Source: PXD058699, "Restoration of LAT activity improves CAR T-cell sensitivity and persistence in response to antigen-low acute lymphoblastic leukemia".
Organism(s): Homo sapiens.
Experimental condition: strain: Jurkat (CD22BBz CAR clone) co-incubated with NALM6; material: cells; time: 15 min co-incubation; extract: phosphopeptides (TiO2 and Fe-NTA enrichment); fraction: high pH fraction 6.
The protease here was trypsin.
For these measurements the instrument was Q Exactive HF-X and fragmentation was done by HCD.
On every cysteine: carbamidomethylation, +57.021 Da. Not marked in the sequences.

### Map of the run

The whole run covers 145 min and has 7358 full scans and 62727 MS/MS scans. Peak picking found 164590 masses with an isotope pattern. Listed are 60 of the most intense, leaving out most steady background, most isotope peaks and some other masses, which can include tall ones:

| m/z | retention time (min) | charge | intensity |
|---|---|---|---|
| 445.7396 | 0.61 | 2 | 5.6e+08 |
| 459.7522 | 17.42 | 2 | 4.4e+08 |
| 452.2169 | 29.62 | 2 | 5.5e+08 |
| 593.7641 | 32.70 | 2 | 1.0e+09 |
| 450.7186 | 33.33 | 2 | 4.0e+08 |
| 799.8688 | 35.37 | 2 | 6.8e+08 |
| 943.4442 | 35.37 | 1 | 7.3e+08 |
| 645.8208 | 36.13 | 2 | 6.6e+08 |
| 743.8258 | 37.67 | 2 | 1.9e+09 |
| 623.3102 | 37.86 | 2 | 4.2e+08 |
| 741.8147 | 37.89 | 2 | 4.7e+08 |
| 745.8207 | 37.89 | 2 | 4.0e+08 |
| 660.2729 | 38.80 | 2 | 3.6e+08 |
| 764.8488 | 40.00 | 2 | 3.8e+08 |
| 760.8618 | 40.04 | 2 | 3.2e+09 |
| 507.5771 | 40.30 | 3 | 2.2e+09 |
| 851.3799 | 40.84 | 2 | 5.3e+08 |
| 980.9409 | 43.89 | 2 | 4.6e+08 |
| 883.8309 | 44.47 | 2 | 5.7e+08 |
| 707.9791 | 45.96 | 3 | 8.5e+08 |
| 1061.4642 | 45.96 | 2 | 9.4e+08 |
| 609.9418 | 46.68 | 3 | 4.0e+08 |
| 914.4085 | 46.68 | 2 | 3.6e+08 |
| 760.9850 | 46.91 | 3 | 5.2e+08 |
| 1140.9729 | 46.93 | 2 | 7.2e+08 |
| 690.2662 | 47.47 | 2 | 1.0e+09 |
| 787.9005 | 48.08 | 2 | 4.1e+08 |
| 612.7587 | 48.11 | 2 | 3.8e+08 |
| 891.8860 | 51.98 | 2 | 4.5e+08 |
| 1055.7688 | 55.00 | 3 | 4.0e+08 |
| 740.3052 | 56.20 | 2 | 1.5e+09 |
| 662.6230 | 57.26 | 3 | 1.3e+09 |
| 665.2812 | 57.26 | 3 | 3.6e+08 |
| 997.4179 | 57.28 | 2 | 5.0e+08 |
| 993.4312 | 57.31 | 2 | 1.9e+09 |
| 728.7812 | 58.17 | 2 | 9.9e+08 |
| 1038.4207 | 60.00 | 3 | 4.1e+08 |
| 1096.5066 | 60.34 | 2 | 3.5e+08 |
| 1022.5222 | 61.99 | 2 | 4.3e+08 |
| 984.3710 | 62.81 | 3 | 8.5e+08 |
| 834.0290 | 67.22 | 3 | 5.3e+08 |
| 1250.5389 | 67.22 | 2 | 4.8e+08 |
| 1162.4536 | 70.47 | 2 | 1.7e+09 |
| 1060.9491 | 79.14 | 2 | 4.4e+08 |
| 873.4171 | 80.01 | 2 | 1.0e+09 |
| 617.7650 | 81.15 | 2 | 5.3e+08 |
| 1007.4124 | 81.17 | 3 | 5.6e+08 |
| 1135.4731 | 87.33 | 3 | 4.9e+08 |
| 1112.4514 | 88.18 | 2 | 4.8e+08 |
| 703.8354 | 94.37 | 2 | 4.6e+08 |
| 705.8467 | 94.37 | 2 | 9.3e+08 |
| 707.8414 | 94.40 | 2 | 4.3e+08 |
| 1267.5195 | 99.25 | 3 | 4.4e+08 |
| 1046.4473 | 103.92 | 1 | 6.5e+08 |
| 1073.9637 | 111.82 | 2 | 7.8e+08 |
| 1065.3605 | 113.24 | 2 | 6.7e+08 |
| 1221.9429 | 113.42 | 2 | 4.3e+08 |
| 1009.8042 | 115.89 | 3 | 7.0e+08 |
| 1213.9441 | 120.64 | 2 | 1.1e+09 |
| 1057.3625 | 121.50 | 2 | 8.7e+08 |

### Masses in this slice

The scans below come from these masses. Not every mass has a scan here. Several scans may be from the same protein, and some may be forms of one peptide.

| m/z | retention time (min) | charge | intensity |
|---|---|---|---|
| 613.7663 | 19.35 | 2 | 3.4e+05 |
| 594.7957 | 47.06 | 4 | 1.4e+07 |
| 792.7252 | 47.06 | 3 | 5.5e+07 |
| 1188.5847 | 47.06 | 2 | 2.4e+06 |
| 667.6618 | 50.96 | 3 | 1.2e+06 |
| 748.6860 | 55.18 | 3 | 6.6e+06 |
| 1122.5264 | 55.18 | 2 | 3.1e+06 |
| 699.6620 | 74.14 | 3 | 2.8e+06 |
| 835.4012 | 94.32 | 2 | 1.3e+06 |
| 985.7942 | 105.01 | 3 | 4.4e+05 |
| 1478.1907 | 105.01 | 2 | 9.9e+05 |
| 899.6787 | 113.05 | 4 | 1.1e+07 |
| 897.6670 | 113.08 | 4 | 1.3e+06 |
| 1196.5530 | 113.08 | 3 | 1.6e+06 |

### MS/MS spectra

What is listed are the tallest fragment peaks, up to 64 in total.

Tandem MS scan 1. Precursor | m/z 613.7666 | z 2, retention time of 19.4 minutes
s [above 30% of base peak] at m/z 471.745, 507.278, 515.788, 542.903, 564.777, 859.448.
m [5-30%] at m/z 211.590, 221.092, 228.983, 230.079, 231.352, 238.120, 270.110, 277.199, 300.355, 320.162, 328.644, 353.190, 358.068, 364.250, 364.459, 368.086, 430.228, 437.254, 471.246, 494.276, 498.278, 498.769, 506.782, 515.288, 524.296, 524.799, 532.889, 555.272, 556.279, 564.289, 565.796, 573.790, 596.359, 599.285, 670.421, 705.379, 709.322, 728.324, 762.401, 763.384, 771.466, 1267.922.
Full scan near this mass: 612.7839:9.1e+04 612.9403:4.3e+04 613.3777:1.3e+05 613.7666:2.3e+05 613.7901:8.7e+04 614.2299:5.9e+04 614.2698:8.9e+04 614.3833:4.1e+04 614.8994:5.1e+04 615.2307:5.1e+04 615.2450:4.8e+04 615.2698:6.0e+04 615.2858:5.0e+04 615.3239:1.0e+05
Proposed peptide: ADT[Phospho]PGPEDGGVK[Label:2H(4)] (confidence 0.85); else none of these (confidence 0.15)
Source protein: Histone-lysine N-methyltransferase 2D (KMT2D, O14686)
Fragment annotation: 564.777 -> precursor-H3PO4(2+) | 471.745 -> y10-H3PO4(2+) | 859.448 -> y9 | 430.228 -> y9(2+) | 705.379 -> y7 | 762.401 -> y8 | 270.110 -> b3-H3PO4 | 230.079 -> DGG internal | 364.250 -> y4 | 353.190 -> y7(2+) | 368.086 -> b3

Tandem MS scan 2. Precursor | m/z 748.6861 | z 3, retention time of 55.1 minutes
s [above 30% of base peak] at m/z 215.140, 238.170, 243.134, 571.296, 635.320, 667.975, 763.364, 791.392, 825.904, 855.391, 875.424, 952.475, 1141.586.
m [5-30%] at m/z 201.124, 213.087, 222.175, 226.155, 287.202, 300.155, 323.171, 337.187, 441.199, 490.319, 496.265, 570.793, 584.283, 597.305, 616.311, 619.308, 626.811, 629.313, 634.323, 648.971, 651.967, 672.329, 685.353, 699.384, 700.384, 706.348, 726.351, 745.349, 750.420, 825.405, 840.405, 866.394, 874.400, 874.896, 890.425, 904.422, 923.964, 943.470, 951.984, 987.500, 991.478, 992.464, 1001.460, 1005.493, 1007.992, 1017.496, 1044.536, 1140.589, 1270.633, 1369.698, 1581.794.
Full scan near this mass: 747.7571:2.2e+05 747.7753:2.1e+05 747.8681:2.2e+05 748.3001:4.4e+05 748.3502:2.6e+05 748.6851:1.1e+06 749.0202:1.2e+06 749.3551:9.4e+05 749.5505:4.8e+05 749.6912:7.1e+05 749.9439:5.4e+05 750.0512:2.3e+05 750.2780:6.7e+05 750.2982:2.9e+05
Proposed peptide: LEGPVS[Phospho]PDVEPGK[Label:2H(4)]EETEESK[Label:2H(4)] (confidence 0.99)
Source protein: Histone-lysine N-methyltransferase 2D (KMT2D, O14686)
Fragment annotation: 571.296 -> y10(2+) | 952.475 -> y18-H3PO4(2+) | 215.140 -> a2 | 1141.586 -> y10 | 791.392 -> y14(2+) | 243.134 -> b2 | 238.170 -> y2 | 825.904 -> b16-H3PO4(2+) | 667.975 -> y18(3+) | 855.391 -> y7 | 648.971 -> y17(3+) | 923.964 -> y17-H3PO4(2+) | 874.896 -> b16(2+) | 1270.633 -> y11 | 890.425 -> b17-H3PO4(2+) | 685.353 -> y12(2+) | 866.394 -> b16-NH3(2+) | 1001.460 -> y18(2+) | 1044.536 -> y9 | 287.202 -> PGK[Label:2H(4)] internal | 300.155 -> b3 | 597.305 -> y5 | 726.351 -> y6 | 441.199 -> PDVE internal | 626.811 -> y11-H2O(2+) | 1581.794 -> y14 | 987.500 -> y8 | 1369.698 -> y12 | 213.087 -> PD internal | 1005.493 -> b10-H3PO4 | 992.464 -> y18-H2O(2+)

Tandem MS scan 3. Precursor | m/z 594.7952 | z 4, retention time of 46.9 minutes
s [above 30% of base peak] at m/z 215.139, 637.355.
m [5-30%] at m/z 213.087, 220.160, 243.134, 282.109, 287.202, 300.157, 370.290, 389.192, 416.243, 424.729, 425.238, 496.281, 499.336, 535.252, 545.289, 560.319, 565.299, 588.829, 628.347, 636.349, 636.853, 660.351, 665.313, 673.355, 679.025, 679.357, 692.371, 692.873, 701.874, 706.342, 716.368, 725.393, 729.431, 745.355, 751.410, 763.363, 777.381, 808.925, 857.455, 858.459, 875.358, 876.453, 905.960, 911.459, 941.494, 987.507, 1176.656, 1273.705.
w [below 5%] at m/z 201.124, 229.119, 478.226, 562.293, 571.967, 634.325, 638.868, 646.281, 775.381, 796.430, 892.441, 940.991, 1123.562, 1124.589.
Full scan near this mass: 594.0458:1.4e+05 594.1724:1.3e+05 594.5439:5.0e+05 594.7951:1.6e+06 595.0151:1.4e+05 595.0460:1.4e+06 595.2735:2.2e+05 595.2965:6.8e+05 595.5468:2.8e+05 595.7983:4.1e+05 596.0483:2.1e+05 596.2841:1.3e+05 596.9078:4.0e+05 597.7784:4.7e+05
Relative to scan 2, the neutral mass is about 132.12 Da heavier. Shared peaks include that scan's b2 and b3. Moved by the same mass: scan 2's y2 to 370.290 (y3 here), y5 to 729.431 (y6 here), y6 to 858.459 (y7 here), y7 to 987.507 (y8 here), y9 to 1176.656 (y10 here).
Proposed peptide: LEGPVS[Phospho]PDVEPGK[Label:2H(4)]EETEESK[Label:2H(4)]K[Label:2H(4)] (confidence 0.99)
Source protein: Histone-lysine N-methyltransferase 2D (KMT2D, O14686)
Fragment annotation: 637.355 -> y11(2+) | 215.139 -> a2 | 243.134 -> b2 | 692.873 -> y12-H2O(2+) | 425.238 -> y11(3+) | 777.381 -> b8-H3PO4 | 987.507 -> y8 | 876.453 -> b9-H3PO4 | 628.347 -> y11-H2O(2+) | 858.459 -> y7 | 941.494 -> y17-H3PO4(2+) | 287.202 -> PGK[Label:2H(4)] internal | 875.358 -> b8 | 1273.705 -> y11 | 588.829 -> y10(2+) | 729.431 -> y6 | 751.410 -> y13(2+) | 370.290 -> y3 | 857.455 -> y15(2+) | 496.281 -> b5 | 213.087 -> PD internal | 808.925 -> y14(2+) | 545.289 -> PGK[Label:2H(4)]EE internal | 560.319 -> y9(2+) | 565.299 -> b6-H3PO4 | 300.157 -> b3 | 1176.656 -> y10 | 416.243 -> EPGK[Label:2H(4)] internal | 701.874 -> y12(2+) | 220.160 -> SK[Label:2H(4)] internal | 499.336 -> y4 | 571.967 -> y15(3+) | 775.381 -> b15-H3PO4(2+) | 229.119 -> VE internal | 201.124 -> VE-CO internal

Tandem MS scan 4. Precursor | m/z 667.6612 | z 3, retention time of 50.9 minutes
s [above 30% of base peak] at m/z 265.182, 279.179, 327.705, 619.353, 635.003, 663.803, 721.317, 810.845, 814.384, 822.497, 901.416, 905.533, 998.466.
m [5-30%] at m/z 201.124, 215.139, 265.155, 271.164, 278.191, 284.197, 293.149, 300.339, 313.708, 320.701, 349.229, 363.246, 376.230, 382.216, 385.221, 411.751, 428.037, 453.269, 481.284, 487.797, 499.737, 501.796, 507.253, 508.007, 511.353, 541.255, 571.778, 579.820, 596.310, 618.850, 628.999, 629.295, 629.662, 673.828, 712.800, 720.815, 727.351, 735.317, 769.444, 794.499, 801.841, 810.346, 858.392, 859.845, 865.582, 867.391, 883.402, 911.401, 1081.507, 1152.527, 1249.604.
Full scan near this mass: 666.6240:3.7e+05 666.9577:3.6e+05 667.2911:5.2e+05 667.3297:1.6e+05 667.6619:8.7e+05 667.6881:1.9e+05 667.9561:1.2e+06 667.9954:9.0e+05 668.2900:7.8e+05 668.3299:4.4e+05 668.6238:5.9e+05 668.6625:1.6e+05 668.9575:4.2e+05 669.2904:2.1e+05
Proposed peptide: LSR[Label:13C(6)]PPPPAT[Phospho]PSSMDVNSR[Label:13C(6)] (confidence 0.99)
Source protein: Histone-lysine N-methyltransferase 2D (KMT2D, O14686)
Fragment annotation: 905.533 -> b9-H3PO4 | 901.416 -> y8 | 635.003 -> precursor-H3PO4(3+) | 814.384 -> y7 | 279.179 -> b5(2+) | 327.705 -> b6(2+) | 998.466 -> y9 | 822.497 -> b8 | 363.246 -> b3 | 481.284 -> y4 | 727.351 -> y6 | 596.310 -> y5 | 499.737 -> y9(2+) | 1249.604 -> y12-H3PO4 | 541.255 -> y10-H3PO4(2+) | 1081.507 -> y10-H3PO4 | 794.499 -> a8 | 501.796 -> b10-H3PO4(2+) | 673.828 -> y13-H3PO4(2+) | 376.230 -> b7(2+) | 382.216 -> y3 | 453.269 -> b9-H3PO4(2+) | 411.751 -> b8(2+) | 883.402 -> y8-H2O | 201.124 -> b2

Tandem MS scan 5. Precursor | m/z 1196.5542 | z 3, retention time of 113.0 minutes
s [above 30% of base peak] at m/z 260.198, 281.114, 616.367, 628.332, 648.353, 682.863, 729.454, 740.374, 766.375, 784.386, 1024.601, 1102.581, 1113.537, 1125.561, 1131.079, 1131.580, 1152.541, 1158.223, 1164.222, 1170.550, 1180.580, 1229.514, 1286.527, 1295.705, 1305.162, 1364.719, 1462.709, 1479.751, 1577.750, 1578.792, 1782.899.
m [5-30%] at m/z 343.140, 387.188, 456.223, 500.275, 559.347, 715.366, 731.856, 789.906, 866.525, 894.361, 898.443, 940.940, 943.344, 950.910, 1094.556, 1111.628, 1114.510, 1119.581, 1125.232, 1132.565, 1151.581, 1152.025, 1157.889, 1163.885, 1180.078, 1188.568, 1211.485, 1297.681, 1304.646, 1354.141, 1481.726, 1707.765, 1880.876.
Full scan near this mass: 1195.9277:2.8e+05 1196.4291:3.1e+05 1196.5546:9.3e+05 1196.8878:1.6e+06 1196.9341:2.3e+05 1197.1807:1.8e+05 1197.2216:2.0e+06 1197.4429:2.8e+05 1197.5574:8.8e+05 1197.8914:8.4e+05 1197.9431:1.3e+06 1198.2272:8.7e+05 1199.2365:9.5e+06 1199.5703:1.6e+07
Proposed peptide: KEELGASS[Phospho]PSYGPPNLGFVDS[Phospho]PSSGTHLGGLELK (confidence 0.95)
Source protein: Histone-lysine N-methyltransferase 2D (KMT2D, O14686)
Fragment annotation: 1295.705 -> y13 | 1131.580 -> y23-H3PO4(2+) 13C | 1479.751 -> y15-H3PO4 | 1164.222 -> precursor-H3PO4(3+) 13C | 616.367 -> y6 | 784.386 -> b8-H3PO4 | 648.353 -> y13(2+) | 1102.581 -> y22-H3PO4(2+) | 628.332 -> b6 | 1229.514 -> b11 | 1180.580 -> y23(2+) 13C | 1286.527 -> b12 | 740.374 -> y15-H3PO4(2+) | 682.863 -> y14-H3PO4(2+) | 1782.899 -> y18-H3PO4 | 729.454 -> y7 | 1131.079 -> y23-H3PO4(2+) | 260.198 -> y2 | 1364.719 -> y14-H3PO4 | 1024.601 -> y10 | 1577.750 -> y15 | 1462.709 -> y14 | 1111.628 -> y11 | 1304.646 -> y26-H3PO4(2+) | 1151.581 -> y22(2+) | 1211.485 -> b11-H2O | 1180.078 -> y23(2+) | 731.856 -> y14(2+) | 866.525 -> y8 | 715.366 -> b7 | 500.275 -> b4 | 789.906 -> y16-H3PO4(2+) | 1163.885 -> precursor-H3PO4(3+) | 1188.568 -> b12-H3PO4 | 1880.876 -> y18 | 559.347 -> y5 | 940.940 -> y18(2+) | 1707.765 -> b16 | 387.188 -> b3

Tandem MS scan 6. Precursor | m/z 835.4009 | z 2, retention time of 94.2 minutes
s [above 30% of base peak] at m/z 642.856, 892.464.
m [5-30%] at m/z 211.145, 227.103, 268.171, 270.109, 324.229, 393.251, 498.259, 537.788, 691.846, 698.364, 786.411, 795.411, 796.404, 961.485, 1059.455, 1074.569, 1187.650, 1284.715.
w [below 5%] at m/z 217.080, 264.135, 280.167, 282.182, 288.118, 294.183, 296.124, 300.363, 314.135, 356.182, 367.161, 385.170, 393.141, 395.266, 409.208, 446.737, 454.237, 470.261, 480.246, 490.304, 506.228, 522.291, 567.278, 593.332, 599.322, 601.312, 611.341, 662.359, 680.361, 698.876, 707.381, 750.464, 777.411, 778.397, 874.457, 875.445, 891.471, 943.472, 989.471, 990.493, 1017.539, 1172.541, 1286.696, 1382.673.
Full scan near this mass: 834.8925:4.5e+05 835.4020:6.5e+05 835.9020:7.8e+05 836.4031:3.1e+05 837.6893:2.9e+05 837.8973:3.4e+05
Proposed peptide: ASEPLLS[Phospho]PPPFGESR[Label:13C(6)] (confidence 0.99)
Source protein: Histone-lysine N-methyltransferase 2D (KMT2D, O14686)
Fragment annotation: 892.464 -> y8 | 642.856 -> y12-H3PO4(2+) | 1074.569 -> y10-H3PO4 | 795.411 -> y7 | 691.846 -> y12(2+) | 961.485 -> y9-H3PO4 | 698.364 -> y6 | 537.788 -> y10-H3PO4(2+) | 211.145 -> PL internal | 268.171 -> y2 | 1284.715 -> y12-H3PO4 | 1059.455 -> y9 | 227.103 -> EP internal | 324.229 -> PLL internal | 1187.650 -> y11-H3PO4 | 786.411 -> precursor-H3PO4(2+) | 270.109 -> b3-H2O | 498.259 -> b5 | 446.737 -> y8(2+) | 385.170 -> b4 | 470.261 -> a5 | 680.361 -> b7-H3PO4 | 777.411 -> b8-H3PO4 | 1382.673 -> y12 | 480.246 -> b5-H2O | 454.237 -> y4 | 778.397 -> y7-NH3 | 601.312 -> y5 | 367.161 -> b4-H2O | 1172.541 -> y10 | 593.332 -> b6-H2O | 707.381 -> y13-H3PO4(2+) | 874.457 -> b9-H3PO4 | 217.080 -> SE internal | 875.445 -> y8-NH3 | 611.341 -> b6 | 296.124 -> SEP-H2O internal | 288.118 -> b3 | 314.135 -> SEP internal

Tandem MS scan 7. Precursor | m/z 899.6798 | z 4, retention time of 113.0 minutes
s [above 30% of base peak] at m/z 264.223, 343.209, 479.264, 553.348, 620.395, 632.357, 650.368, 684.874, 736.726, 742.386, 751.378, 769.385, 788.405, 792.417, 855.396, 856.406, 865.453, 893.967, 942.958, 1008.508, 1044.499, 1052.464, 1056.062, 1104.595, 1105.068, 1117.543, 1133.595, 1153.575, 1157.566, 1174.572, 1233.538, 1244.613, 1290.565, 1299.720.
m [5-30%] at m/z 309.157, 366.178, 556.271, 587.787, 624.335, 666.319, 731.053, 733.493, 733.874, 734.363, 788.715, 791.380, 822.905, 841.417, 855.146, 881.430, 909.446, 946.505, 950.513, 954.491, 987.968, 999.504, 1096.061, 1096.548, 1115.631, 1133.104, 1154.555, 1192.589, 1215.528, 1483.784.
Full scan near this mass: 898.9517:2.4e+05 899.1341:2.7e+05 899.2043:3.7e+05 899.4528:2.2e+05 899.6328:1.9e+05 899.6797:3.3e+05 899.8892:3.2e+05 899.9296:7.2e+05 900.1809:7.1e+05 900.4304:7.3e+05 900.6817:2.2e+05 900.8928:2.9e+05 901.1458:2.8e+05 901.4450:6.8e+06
Proposed peptide: K[Label:2H(4)]EELGASS[Phospho]PSYGPPNLGFVDS[Phospho]PSSGTHLGGLELK[Label:2H(4)] (confidence 0.65); else K[Label:2H(4)]EELGAS[Phospho]SPSYGPPNLGFVDS[Phospho]PSSGTHLGGLELK[Label:2H(4)] (confidence 0.20)
The peaks do not settle the modification site.
Source protein: Histone-lysine N-methyltransferase 2D (KMT2D, O14686)
Fragment annotation (top candidate): 769.385 -> y22(3+) | 893.967 -> y18-H3PO4(2+) | 650.368 -> y13(2+) | 942.958 -> y18(2+) | 1299.720 -> y13 | 1056.062 -> y21-H3PO4(2+) | 1290.565 -> b12 | 742.386 -> y15-H3PO4(2+) | 620.395 -> y6 | 1052.464 -> b10-H2O | 632.357 -> b6 | 1153.575 -> y22(2+) | 264.223 -> y2 | 1233.538 -> b11 | 684.874 -> y14-H3PO4(2+) | 479.264 -> PPNLG internal | 856.406 -> b16(2+) | 865.453 -> y17-H3PO4(2+) | 1104.595 -> y22-H3PO4(2+) | 1215.528 -> b11-H2O | 733.874 -> y14(2+) | 999.504 -> y19(2+) | 1483.784 -> y15-H3PO4 | 1133.104 -> y23-H3PO4(2+) | 909.446 -> b18-H3PO4(2+) | 1096.548 -> y21-NH3(2+) | 1192.589 -> b12-H3PO4 | 791.380 -> y15(2+) | 309.157 -> PPN internal | 1115.631 -> y11 | 950.513 -> y19-H3PO4(2+) | 366.178 -> GPPN internal

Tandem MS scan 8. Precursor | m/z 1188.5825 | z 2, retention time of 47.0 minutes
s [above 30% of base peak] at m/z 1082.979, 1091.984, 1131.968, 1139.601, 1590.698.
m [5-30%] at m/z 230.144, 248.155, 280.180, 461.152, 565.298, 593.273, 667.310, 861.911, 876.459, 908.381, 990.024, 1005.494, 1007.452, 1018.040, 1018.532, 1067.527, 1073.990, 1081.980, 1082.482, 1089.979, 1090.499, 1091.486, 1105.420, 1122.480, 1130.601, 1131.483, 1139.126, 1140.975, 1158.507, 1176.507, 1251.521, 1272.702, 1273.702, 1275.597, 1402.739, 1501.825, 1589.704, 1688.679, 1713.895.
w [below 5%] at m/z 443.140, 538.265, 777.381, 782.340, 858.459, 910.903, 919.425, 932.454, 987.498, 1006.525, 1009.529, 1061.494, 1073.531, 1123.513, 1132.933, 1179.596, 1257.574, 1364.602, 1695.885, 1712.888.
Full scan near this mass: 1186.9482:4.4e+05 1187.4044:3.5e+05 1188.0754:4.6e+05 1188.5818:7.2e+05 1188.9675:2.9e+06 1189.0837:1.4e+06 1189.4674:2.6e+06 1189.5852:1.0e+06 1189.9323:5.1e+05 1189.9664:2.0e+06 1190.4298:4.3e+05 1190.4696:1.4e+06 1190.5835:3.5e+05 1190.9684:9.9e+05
Same neutral mass as scan 3, in a different charge state and at about the same time. The peaks in common include that scan's y7, y8 and y11.
Proposed peptide: LEGPVS[Phospho]PDVEPGK[Label:2H(4)]EETEESK[Label:2H(4)]K[Label:2H(4)] (confidence 0.90)
Source protein: Histone-lysine N-methyltransferase 2D (KMT2D, O14686)
Fragment annotation: 1139.601 -> precursor-H3PO4(2+) | 1273.702 -> y11 | 1018.532 -> y19-H3PO4(2+) | 1713.895 -> y15 | 1005.494 -> b10-H3PO4 | 1501.825 -> y13 | 1402.739 -> y12 | 1067.527 -> y19(2+) | 990.024 -> y18-H3PO4(2+) | 565.298 -> b6-H3PO4 | 876.459 -> b9-H3PO4 | 858.459 -> y7 | 932.454 -> y16-NH3(2+) | 1123.513 -> y20-NH3(2+) | 777.381 -> b8-H3PO4 | 987.498 -> y8 | 1179.596 -> precursor-H2O(2+) | 1695.885 -> y15-H2O

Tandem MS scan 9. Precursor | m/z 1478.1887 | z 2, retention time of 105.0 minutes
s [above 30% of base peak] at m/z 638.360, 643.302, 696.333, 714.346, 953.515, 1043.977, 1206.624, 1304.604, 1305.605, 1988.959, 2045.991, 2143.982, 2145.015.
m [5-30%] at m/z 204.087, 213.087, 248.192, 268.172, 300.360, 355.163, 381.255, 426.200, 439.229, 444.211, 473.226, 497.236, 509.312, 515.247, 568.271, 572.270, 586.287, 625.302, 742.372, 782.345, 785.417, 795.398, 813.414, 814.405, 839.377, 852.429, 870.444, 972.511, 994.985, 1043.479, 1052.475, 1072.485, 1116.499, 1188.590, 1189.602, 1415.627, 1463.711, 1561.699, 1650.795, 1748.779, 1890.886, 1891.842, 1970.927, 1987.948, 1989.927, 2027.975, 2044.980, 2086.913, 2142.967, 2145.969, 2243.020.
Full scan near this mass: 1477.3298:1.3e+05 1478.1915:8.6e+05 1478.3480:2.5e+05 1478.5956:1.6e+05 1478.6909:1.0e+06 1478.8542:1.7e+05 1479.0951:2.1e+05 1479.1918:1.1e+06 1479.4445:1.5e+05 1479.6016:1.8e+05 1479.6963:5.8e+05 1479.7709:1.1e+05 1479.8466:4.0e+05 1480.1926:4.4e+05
Proposed peptide: ETAAAAAGAVGPPGSWGAEPSS[Phospho]PAFEQLSR[Label:13C(6)] (confidence 0.85); else ETAAAAAGAVGPPGSWGAEPS[Phospho]SPAFEQLSR[Label:13C(6)] (confidence 0.15)
The peaks do not settle the modification site.
Source protein: Histone-lysine N-methyltransferase 2D (KMT2D, O14686)
Fragment annotation (top candidate): 953.515 -> y8 | 1305.605 -> y11 13C | 2045.991 -> y20-H3PO4 13C | 1304.604 -> y11 | 2143.982 -> y20 13C | 1043.977 -> y19(2+) 13C | 714.346 -> b9 | 1206.624 -> y11-H3PO4 | 638.360 -> y5 | 643.302 -> b8 | 1988.959 -> y19-H3PO4 13C | 696.333 -> b9-H2O | 497.236 -> b6-H2O | 2044.980 -> y20-H3PO4 | 625.302 -> b8-H2O | 870.444 -> b11 | 2142.967 -> y20 | 1043.479 -> y19(2+) | 509.312 -> y4 | 426.200 -> b5-H2O | 1891.842 -> y17 | 568.271 -> b7-H2O | 586.287 -> b7 | 1561.699 -> y14 | 268.172 -> y2 | 785.417 -> a10 | 515.247 -> b6 | 1987.948 -> y19-H3PO4 | 813.414 -> b10 | 444.211 -> b5 | 1415.627 -> y12-H2O | 795.398 -> b10-H2O | 381.255 -> y3 | 852.429 -> b11-H2O | 355.163 -> b4-H2O | 213.087 -> b2-H2O

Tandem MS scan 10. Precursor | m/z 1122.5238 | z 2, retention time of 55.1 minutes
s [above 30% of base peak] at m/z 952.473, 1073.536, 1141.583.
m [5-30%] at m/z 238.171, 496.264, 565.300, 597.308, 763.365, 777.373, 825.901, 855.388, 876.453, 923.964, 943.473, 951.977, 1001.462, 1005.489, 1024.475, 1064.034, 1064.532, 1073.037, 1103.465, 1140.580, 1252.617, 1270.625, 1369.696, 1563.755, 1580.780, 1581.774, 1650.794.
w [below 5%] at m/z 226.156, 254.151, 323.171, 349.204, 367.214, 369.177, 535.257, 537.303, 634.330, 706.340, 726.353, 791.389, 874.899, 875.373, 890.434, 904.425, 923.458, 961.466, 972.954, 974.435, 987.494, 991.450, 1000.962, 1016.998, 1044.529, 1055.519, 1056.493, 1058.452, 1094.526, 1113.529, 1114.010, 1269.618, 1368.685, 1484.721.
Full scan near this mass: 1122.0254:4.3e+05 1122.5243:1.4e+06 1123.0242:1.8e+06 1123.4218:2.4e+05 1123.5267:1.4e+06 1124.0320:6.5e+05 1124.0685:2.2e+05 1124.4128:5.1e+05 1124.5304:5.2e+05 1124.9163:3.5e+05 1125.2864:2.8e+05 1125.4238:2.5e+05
The same neutral mass as scan 2, in a different charge state and at about the same time. Recurring here: scan 2's y7, y9, y10, y11, y12, y14, y14(2+) and y18(2+).
Proposed peptide: LEGPVS[Phospho]PDVEPGK[Label:2H(4)]EETEESK[Label:2H(4)] (confidence 0.99)
Source protein: Histone-lysine N-methyltransferase 2D (KMT2D, O14686)
Fragment annotation: 1073.536 -> precursor-H3PO4(2+) | 1141.583 -> y10 | 952.473 -> y18-H3PO4(2+) | 1581.774 -> y14 | 1005.489 -> b10-H3PO4 | 1270.625 -> y11 | 923.964 -> y17-H3PO4(2+) | 1369.696 -> y12 | 876.453 -> b9-H3PO4 | 1001.462 -> y18(2+) | 565.300 -> b6-H3PO4 | 1252.617 -> y11-H2O | 238.171 -> y2 | 777.373 -> b8-H3PO4 | 825.901 -> b16-H3PO4(2+) | 855.388 -> y7 | 597.308 -> y5 | 1563.755 -> y14-H2O | 1103.465 -> b10 | 496.264 -> y4 | 726.353 -> y6 | 1016.998 -> y19-H3PO4(2+) | 791.389 -> y14(2+) | 367.214 -> y3 | 1484.721 -> y13 | 972.954 -> y17(2+) | 1114.010 -> precursor-NH3(2+) | 1113.529 -> precursor-H2O(2+) | 1044.529 -> y9 | 349.204 -> y3-H2O | 874.899 -> b16(2+) | 974.435 -> b9 | 890.434 -> b17-H3PO4(2+) | 254.151 -> GPV internal

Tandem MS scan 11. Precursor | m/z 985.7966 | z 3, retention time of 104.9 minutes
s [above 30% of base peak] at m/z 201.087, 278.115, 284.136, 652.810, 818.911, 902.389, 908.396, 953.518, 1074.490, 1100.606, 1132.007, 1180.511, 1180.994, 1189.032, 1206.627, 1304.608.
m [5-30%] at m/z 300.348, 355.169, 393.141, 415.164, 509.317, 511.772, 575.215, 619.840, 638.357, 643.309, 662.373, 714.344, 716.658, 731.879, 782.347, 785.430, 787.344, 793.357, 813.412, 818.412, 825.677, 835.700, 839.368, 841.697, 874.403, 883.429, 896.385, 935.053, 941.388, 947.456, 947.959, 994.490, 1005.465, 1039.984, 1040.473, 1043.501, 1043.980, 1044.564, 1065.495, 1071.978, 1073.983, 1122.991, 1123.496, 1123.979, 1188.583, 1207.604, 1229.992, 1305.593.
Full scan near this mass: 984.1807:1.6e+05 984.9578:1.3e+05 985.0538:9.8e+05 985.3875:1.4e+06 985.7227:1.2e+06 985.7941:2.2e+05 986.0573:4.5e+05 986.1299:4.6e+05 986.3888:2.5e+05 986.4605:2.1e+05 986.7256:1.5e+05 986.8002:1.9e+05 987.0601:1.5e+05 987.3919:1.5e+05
The same neutral mass as scan 9, at another charge and at about the same time. Recurring here: that scan's b8, b9, b10, y4, y5, y8 and y11.
Proposed peptide: ETAAAAAGAVGPPGSWGAEPSS[Phospho]PAFEQLSR[Label:13C(6)] (confidence 0.85); else ETAAAAAGAVGPPGSWGAEPS[Phospho]SPAFEQLSR[Label:13C(6)] (confidence 0.05)
The peaks do not settle the modification site.
Source protein: Histone-lysine N-methyltransferase 2D (KMT2D, O14686)
Fragment annotation (top candidate): 953.518 -> y8 | 1304.608 -> y11 | 652.810 -> y11(2+) | 1206.627 -> y11-H3PO4 | 785.430 -> y6 | 638.357 -> y5 | 1207.604 -> y25-H3PO4(2+) | 511.772 -> y9-H3PO4(2+) | 714.344 -> b9 | 874.403 -> y15(2+) | 355.169 -> b4-H2O | 509.317 -> y4 | 1071.978 -> y20(2+) | 813.412 -> b10 | 643.309 -> b8 | 994.490 -> y19-H3PO4(2+)

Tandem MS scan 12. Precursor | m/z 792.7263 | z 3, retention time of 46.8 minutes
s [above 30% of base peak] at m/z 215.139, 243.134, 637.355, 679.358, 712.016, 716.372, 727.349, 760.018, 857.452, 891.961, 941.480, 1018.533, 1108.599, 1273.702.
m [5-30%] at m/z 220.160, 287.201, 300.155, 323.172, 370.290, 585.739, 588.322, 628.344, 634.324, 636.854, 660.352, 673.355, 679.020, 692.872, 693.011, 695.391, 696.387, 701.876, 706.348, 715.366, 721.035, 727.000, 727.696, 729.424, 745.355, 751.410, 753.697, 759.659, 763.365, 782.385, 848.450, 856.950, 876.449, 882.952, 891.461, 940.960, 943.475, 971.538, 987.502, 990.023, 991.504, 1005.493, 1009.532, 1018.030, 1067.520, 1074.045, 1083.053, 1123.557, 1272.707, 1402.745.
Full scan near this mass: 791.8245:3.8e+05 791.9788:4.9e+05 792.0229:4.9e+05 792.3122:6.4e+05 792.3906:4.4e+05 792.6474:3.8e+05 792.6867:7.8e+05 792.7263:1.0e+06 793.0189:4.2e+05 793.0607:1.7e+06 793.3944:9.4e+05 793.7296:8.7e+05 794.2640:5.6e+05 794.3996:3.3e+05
Same neutral mass as scan 3, at another charge and at about the same time. Shared peaks include scan 3's y3, y6, y8, y11, y11(2+), y12(2+), y13(2+) and y15(2+).
Proposed peptide: LEGPVS[Phospho]PDVEPGK[Label:2H(4)]EETEESK[Label:2H(4)]K[Label:2H(4)] (confidence 0.99)
Source protein: Histone-lysine N-methyltransferase 2D (KMT2D, O14686)
Fragment annotation: 1018.533 -> y19-H3PO4(2+) | 637.355 -> y11(2+) | 215.139 -> a2 | 857.452 -> y15(2+) | 243.134 -> b2 | 891.961 -> y16-H3PO4(2+) | 712.016 -> y19(3+) | 1273.702 -> y11 | 693.011 -> y18(3+) | 1067.520 -> y19(2+) | 990.023 -> y18-H3PO4(2+) | 987.502 -> y8 | 751.410 -> y13(2+) | 1005.493 -> b10-H3PO4 | 628.344 -> y11-H2O(2+) | 287.201 -> PGK[Label:2H(4)] internal | 300.155 -> b3 | 1402.745 -> y12 | 729.424 -> y6 | 1083.053 -> y20-H3PO4(2+) | 220.160 -> SK[Label:2H(4)] internal | 848.450 -> y15-H2O(2+) | 370.290 -> y3 | 692.872 -> y12-H2O(2+) | 701.876 -> y12(2+) | 876.449 -> b9-H3PO4

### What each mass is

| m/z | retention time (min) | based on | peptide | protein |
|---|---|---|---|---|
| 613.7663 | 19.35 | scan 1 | ADT[Phospho]PGPEDGGVK[Label:2H(4)] | KMT2D |
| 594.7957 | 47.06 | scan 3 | LEGPVS[Phospho]PDVEPGK[Label:2H(4)]EETEESK[Label:2H(4)]K[Label:2H(4)] | KMT2D |
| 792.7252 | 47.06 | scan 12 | LEGPVS[Phospho]PDVEPGK[Label:2H(4)]EETEESK[Label:2H(4)]K[Label:2H(4)] | KMT2D |
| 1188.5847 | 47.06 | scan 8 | LEGPVS[Phospho]PDVEPGK[Label:2H(4)]EETEESK[Label:2H(4)]K[Label:2H(4)] | KMT2D |
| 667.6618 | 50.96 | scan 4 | LSR[Label:13C(6)]PPPPAT[Phospho]PSSMDVNSR[Label:13C(6)] | KMT2D |
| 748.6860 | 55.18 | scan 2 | LEGPVS[Phospho]PDVEPGK[Label:2H(4)]EETEESK[Label:2H(4)] | KMT2D |
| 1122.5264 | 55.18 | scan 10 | LEGPVS[Phospho]PDVEPGK[Label:2H(4)]EETEESK[Label:2H(4)] | KMT2D |
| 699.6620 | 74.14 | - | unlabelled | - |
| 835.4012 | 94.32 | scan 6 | ASEPLLS[Phospho]PPPFGESR[Label:13C(6)] | KMT2D |
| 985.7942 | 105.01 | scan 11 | ETAAAAAGAVGPPGSWGAEPSS[Phospho]PAFEQLSR[Label:13C(6)] (site uncertain) | KMT2D |
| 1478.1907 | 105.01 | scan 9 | ETAAAAAGAVGPPGSWGAEPSS[Phospho]PAFEQLSR[Label:13C(6)] (site uncertain) | KMT2D |
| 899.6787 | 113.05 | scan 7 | K[Label:2H(4)]EELGASS[Phospho]PSYGPPNLGFVDS[Phospho]PSSGTHLGGLELK[Label:2H(4)] (site uncertain) | KMT2D |
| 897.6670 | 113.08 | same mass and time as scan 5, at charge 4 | KEELGASS[Phospho]PSYGPPNLGFVDS[Phospho]PSSGTHLGGLELK | KMT2D |
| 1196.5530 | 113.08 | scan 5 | KEELGASS[Phospho]PSYGPPNLGFVDS[Phospho]PSSGTHLGGLELK | KMT2D |

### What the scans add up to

- Scans 1, 2, 3, 4, 5, 6, 7, 8, 9, 10, 11 and 12: 7 peptides of Histone-lysine N-methyltransferase 2D (KMT2D, O14686). These scans cover residues 1666-1686, 1841-1852, 2268-2282, 2289-2322, 2705-2734 and 2772-2789 of its 5537 residues.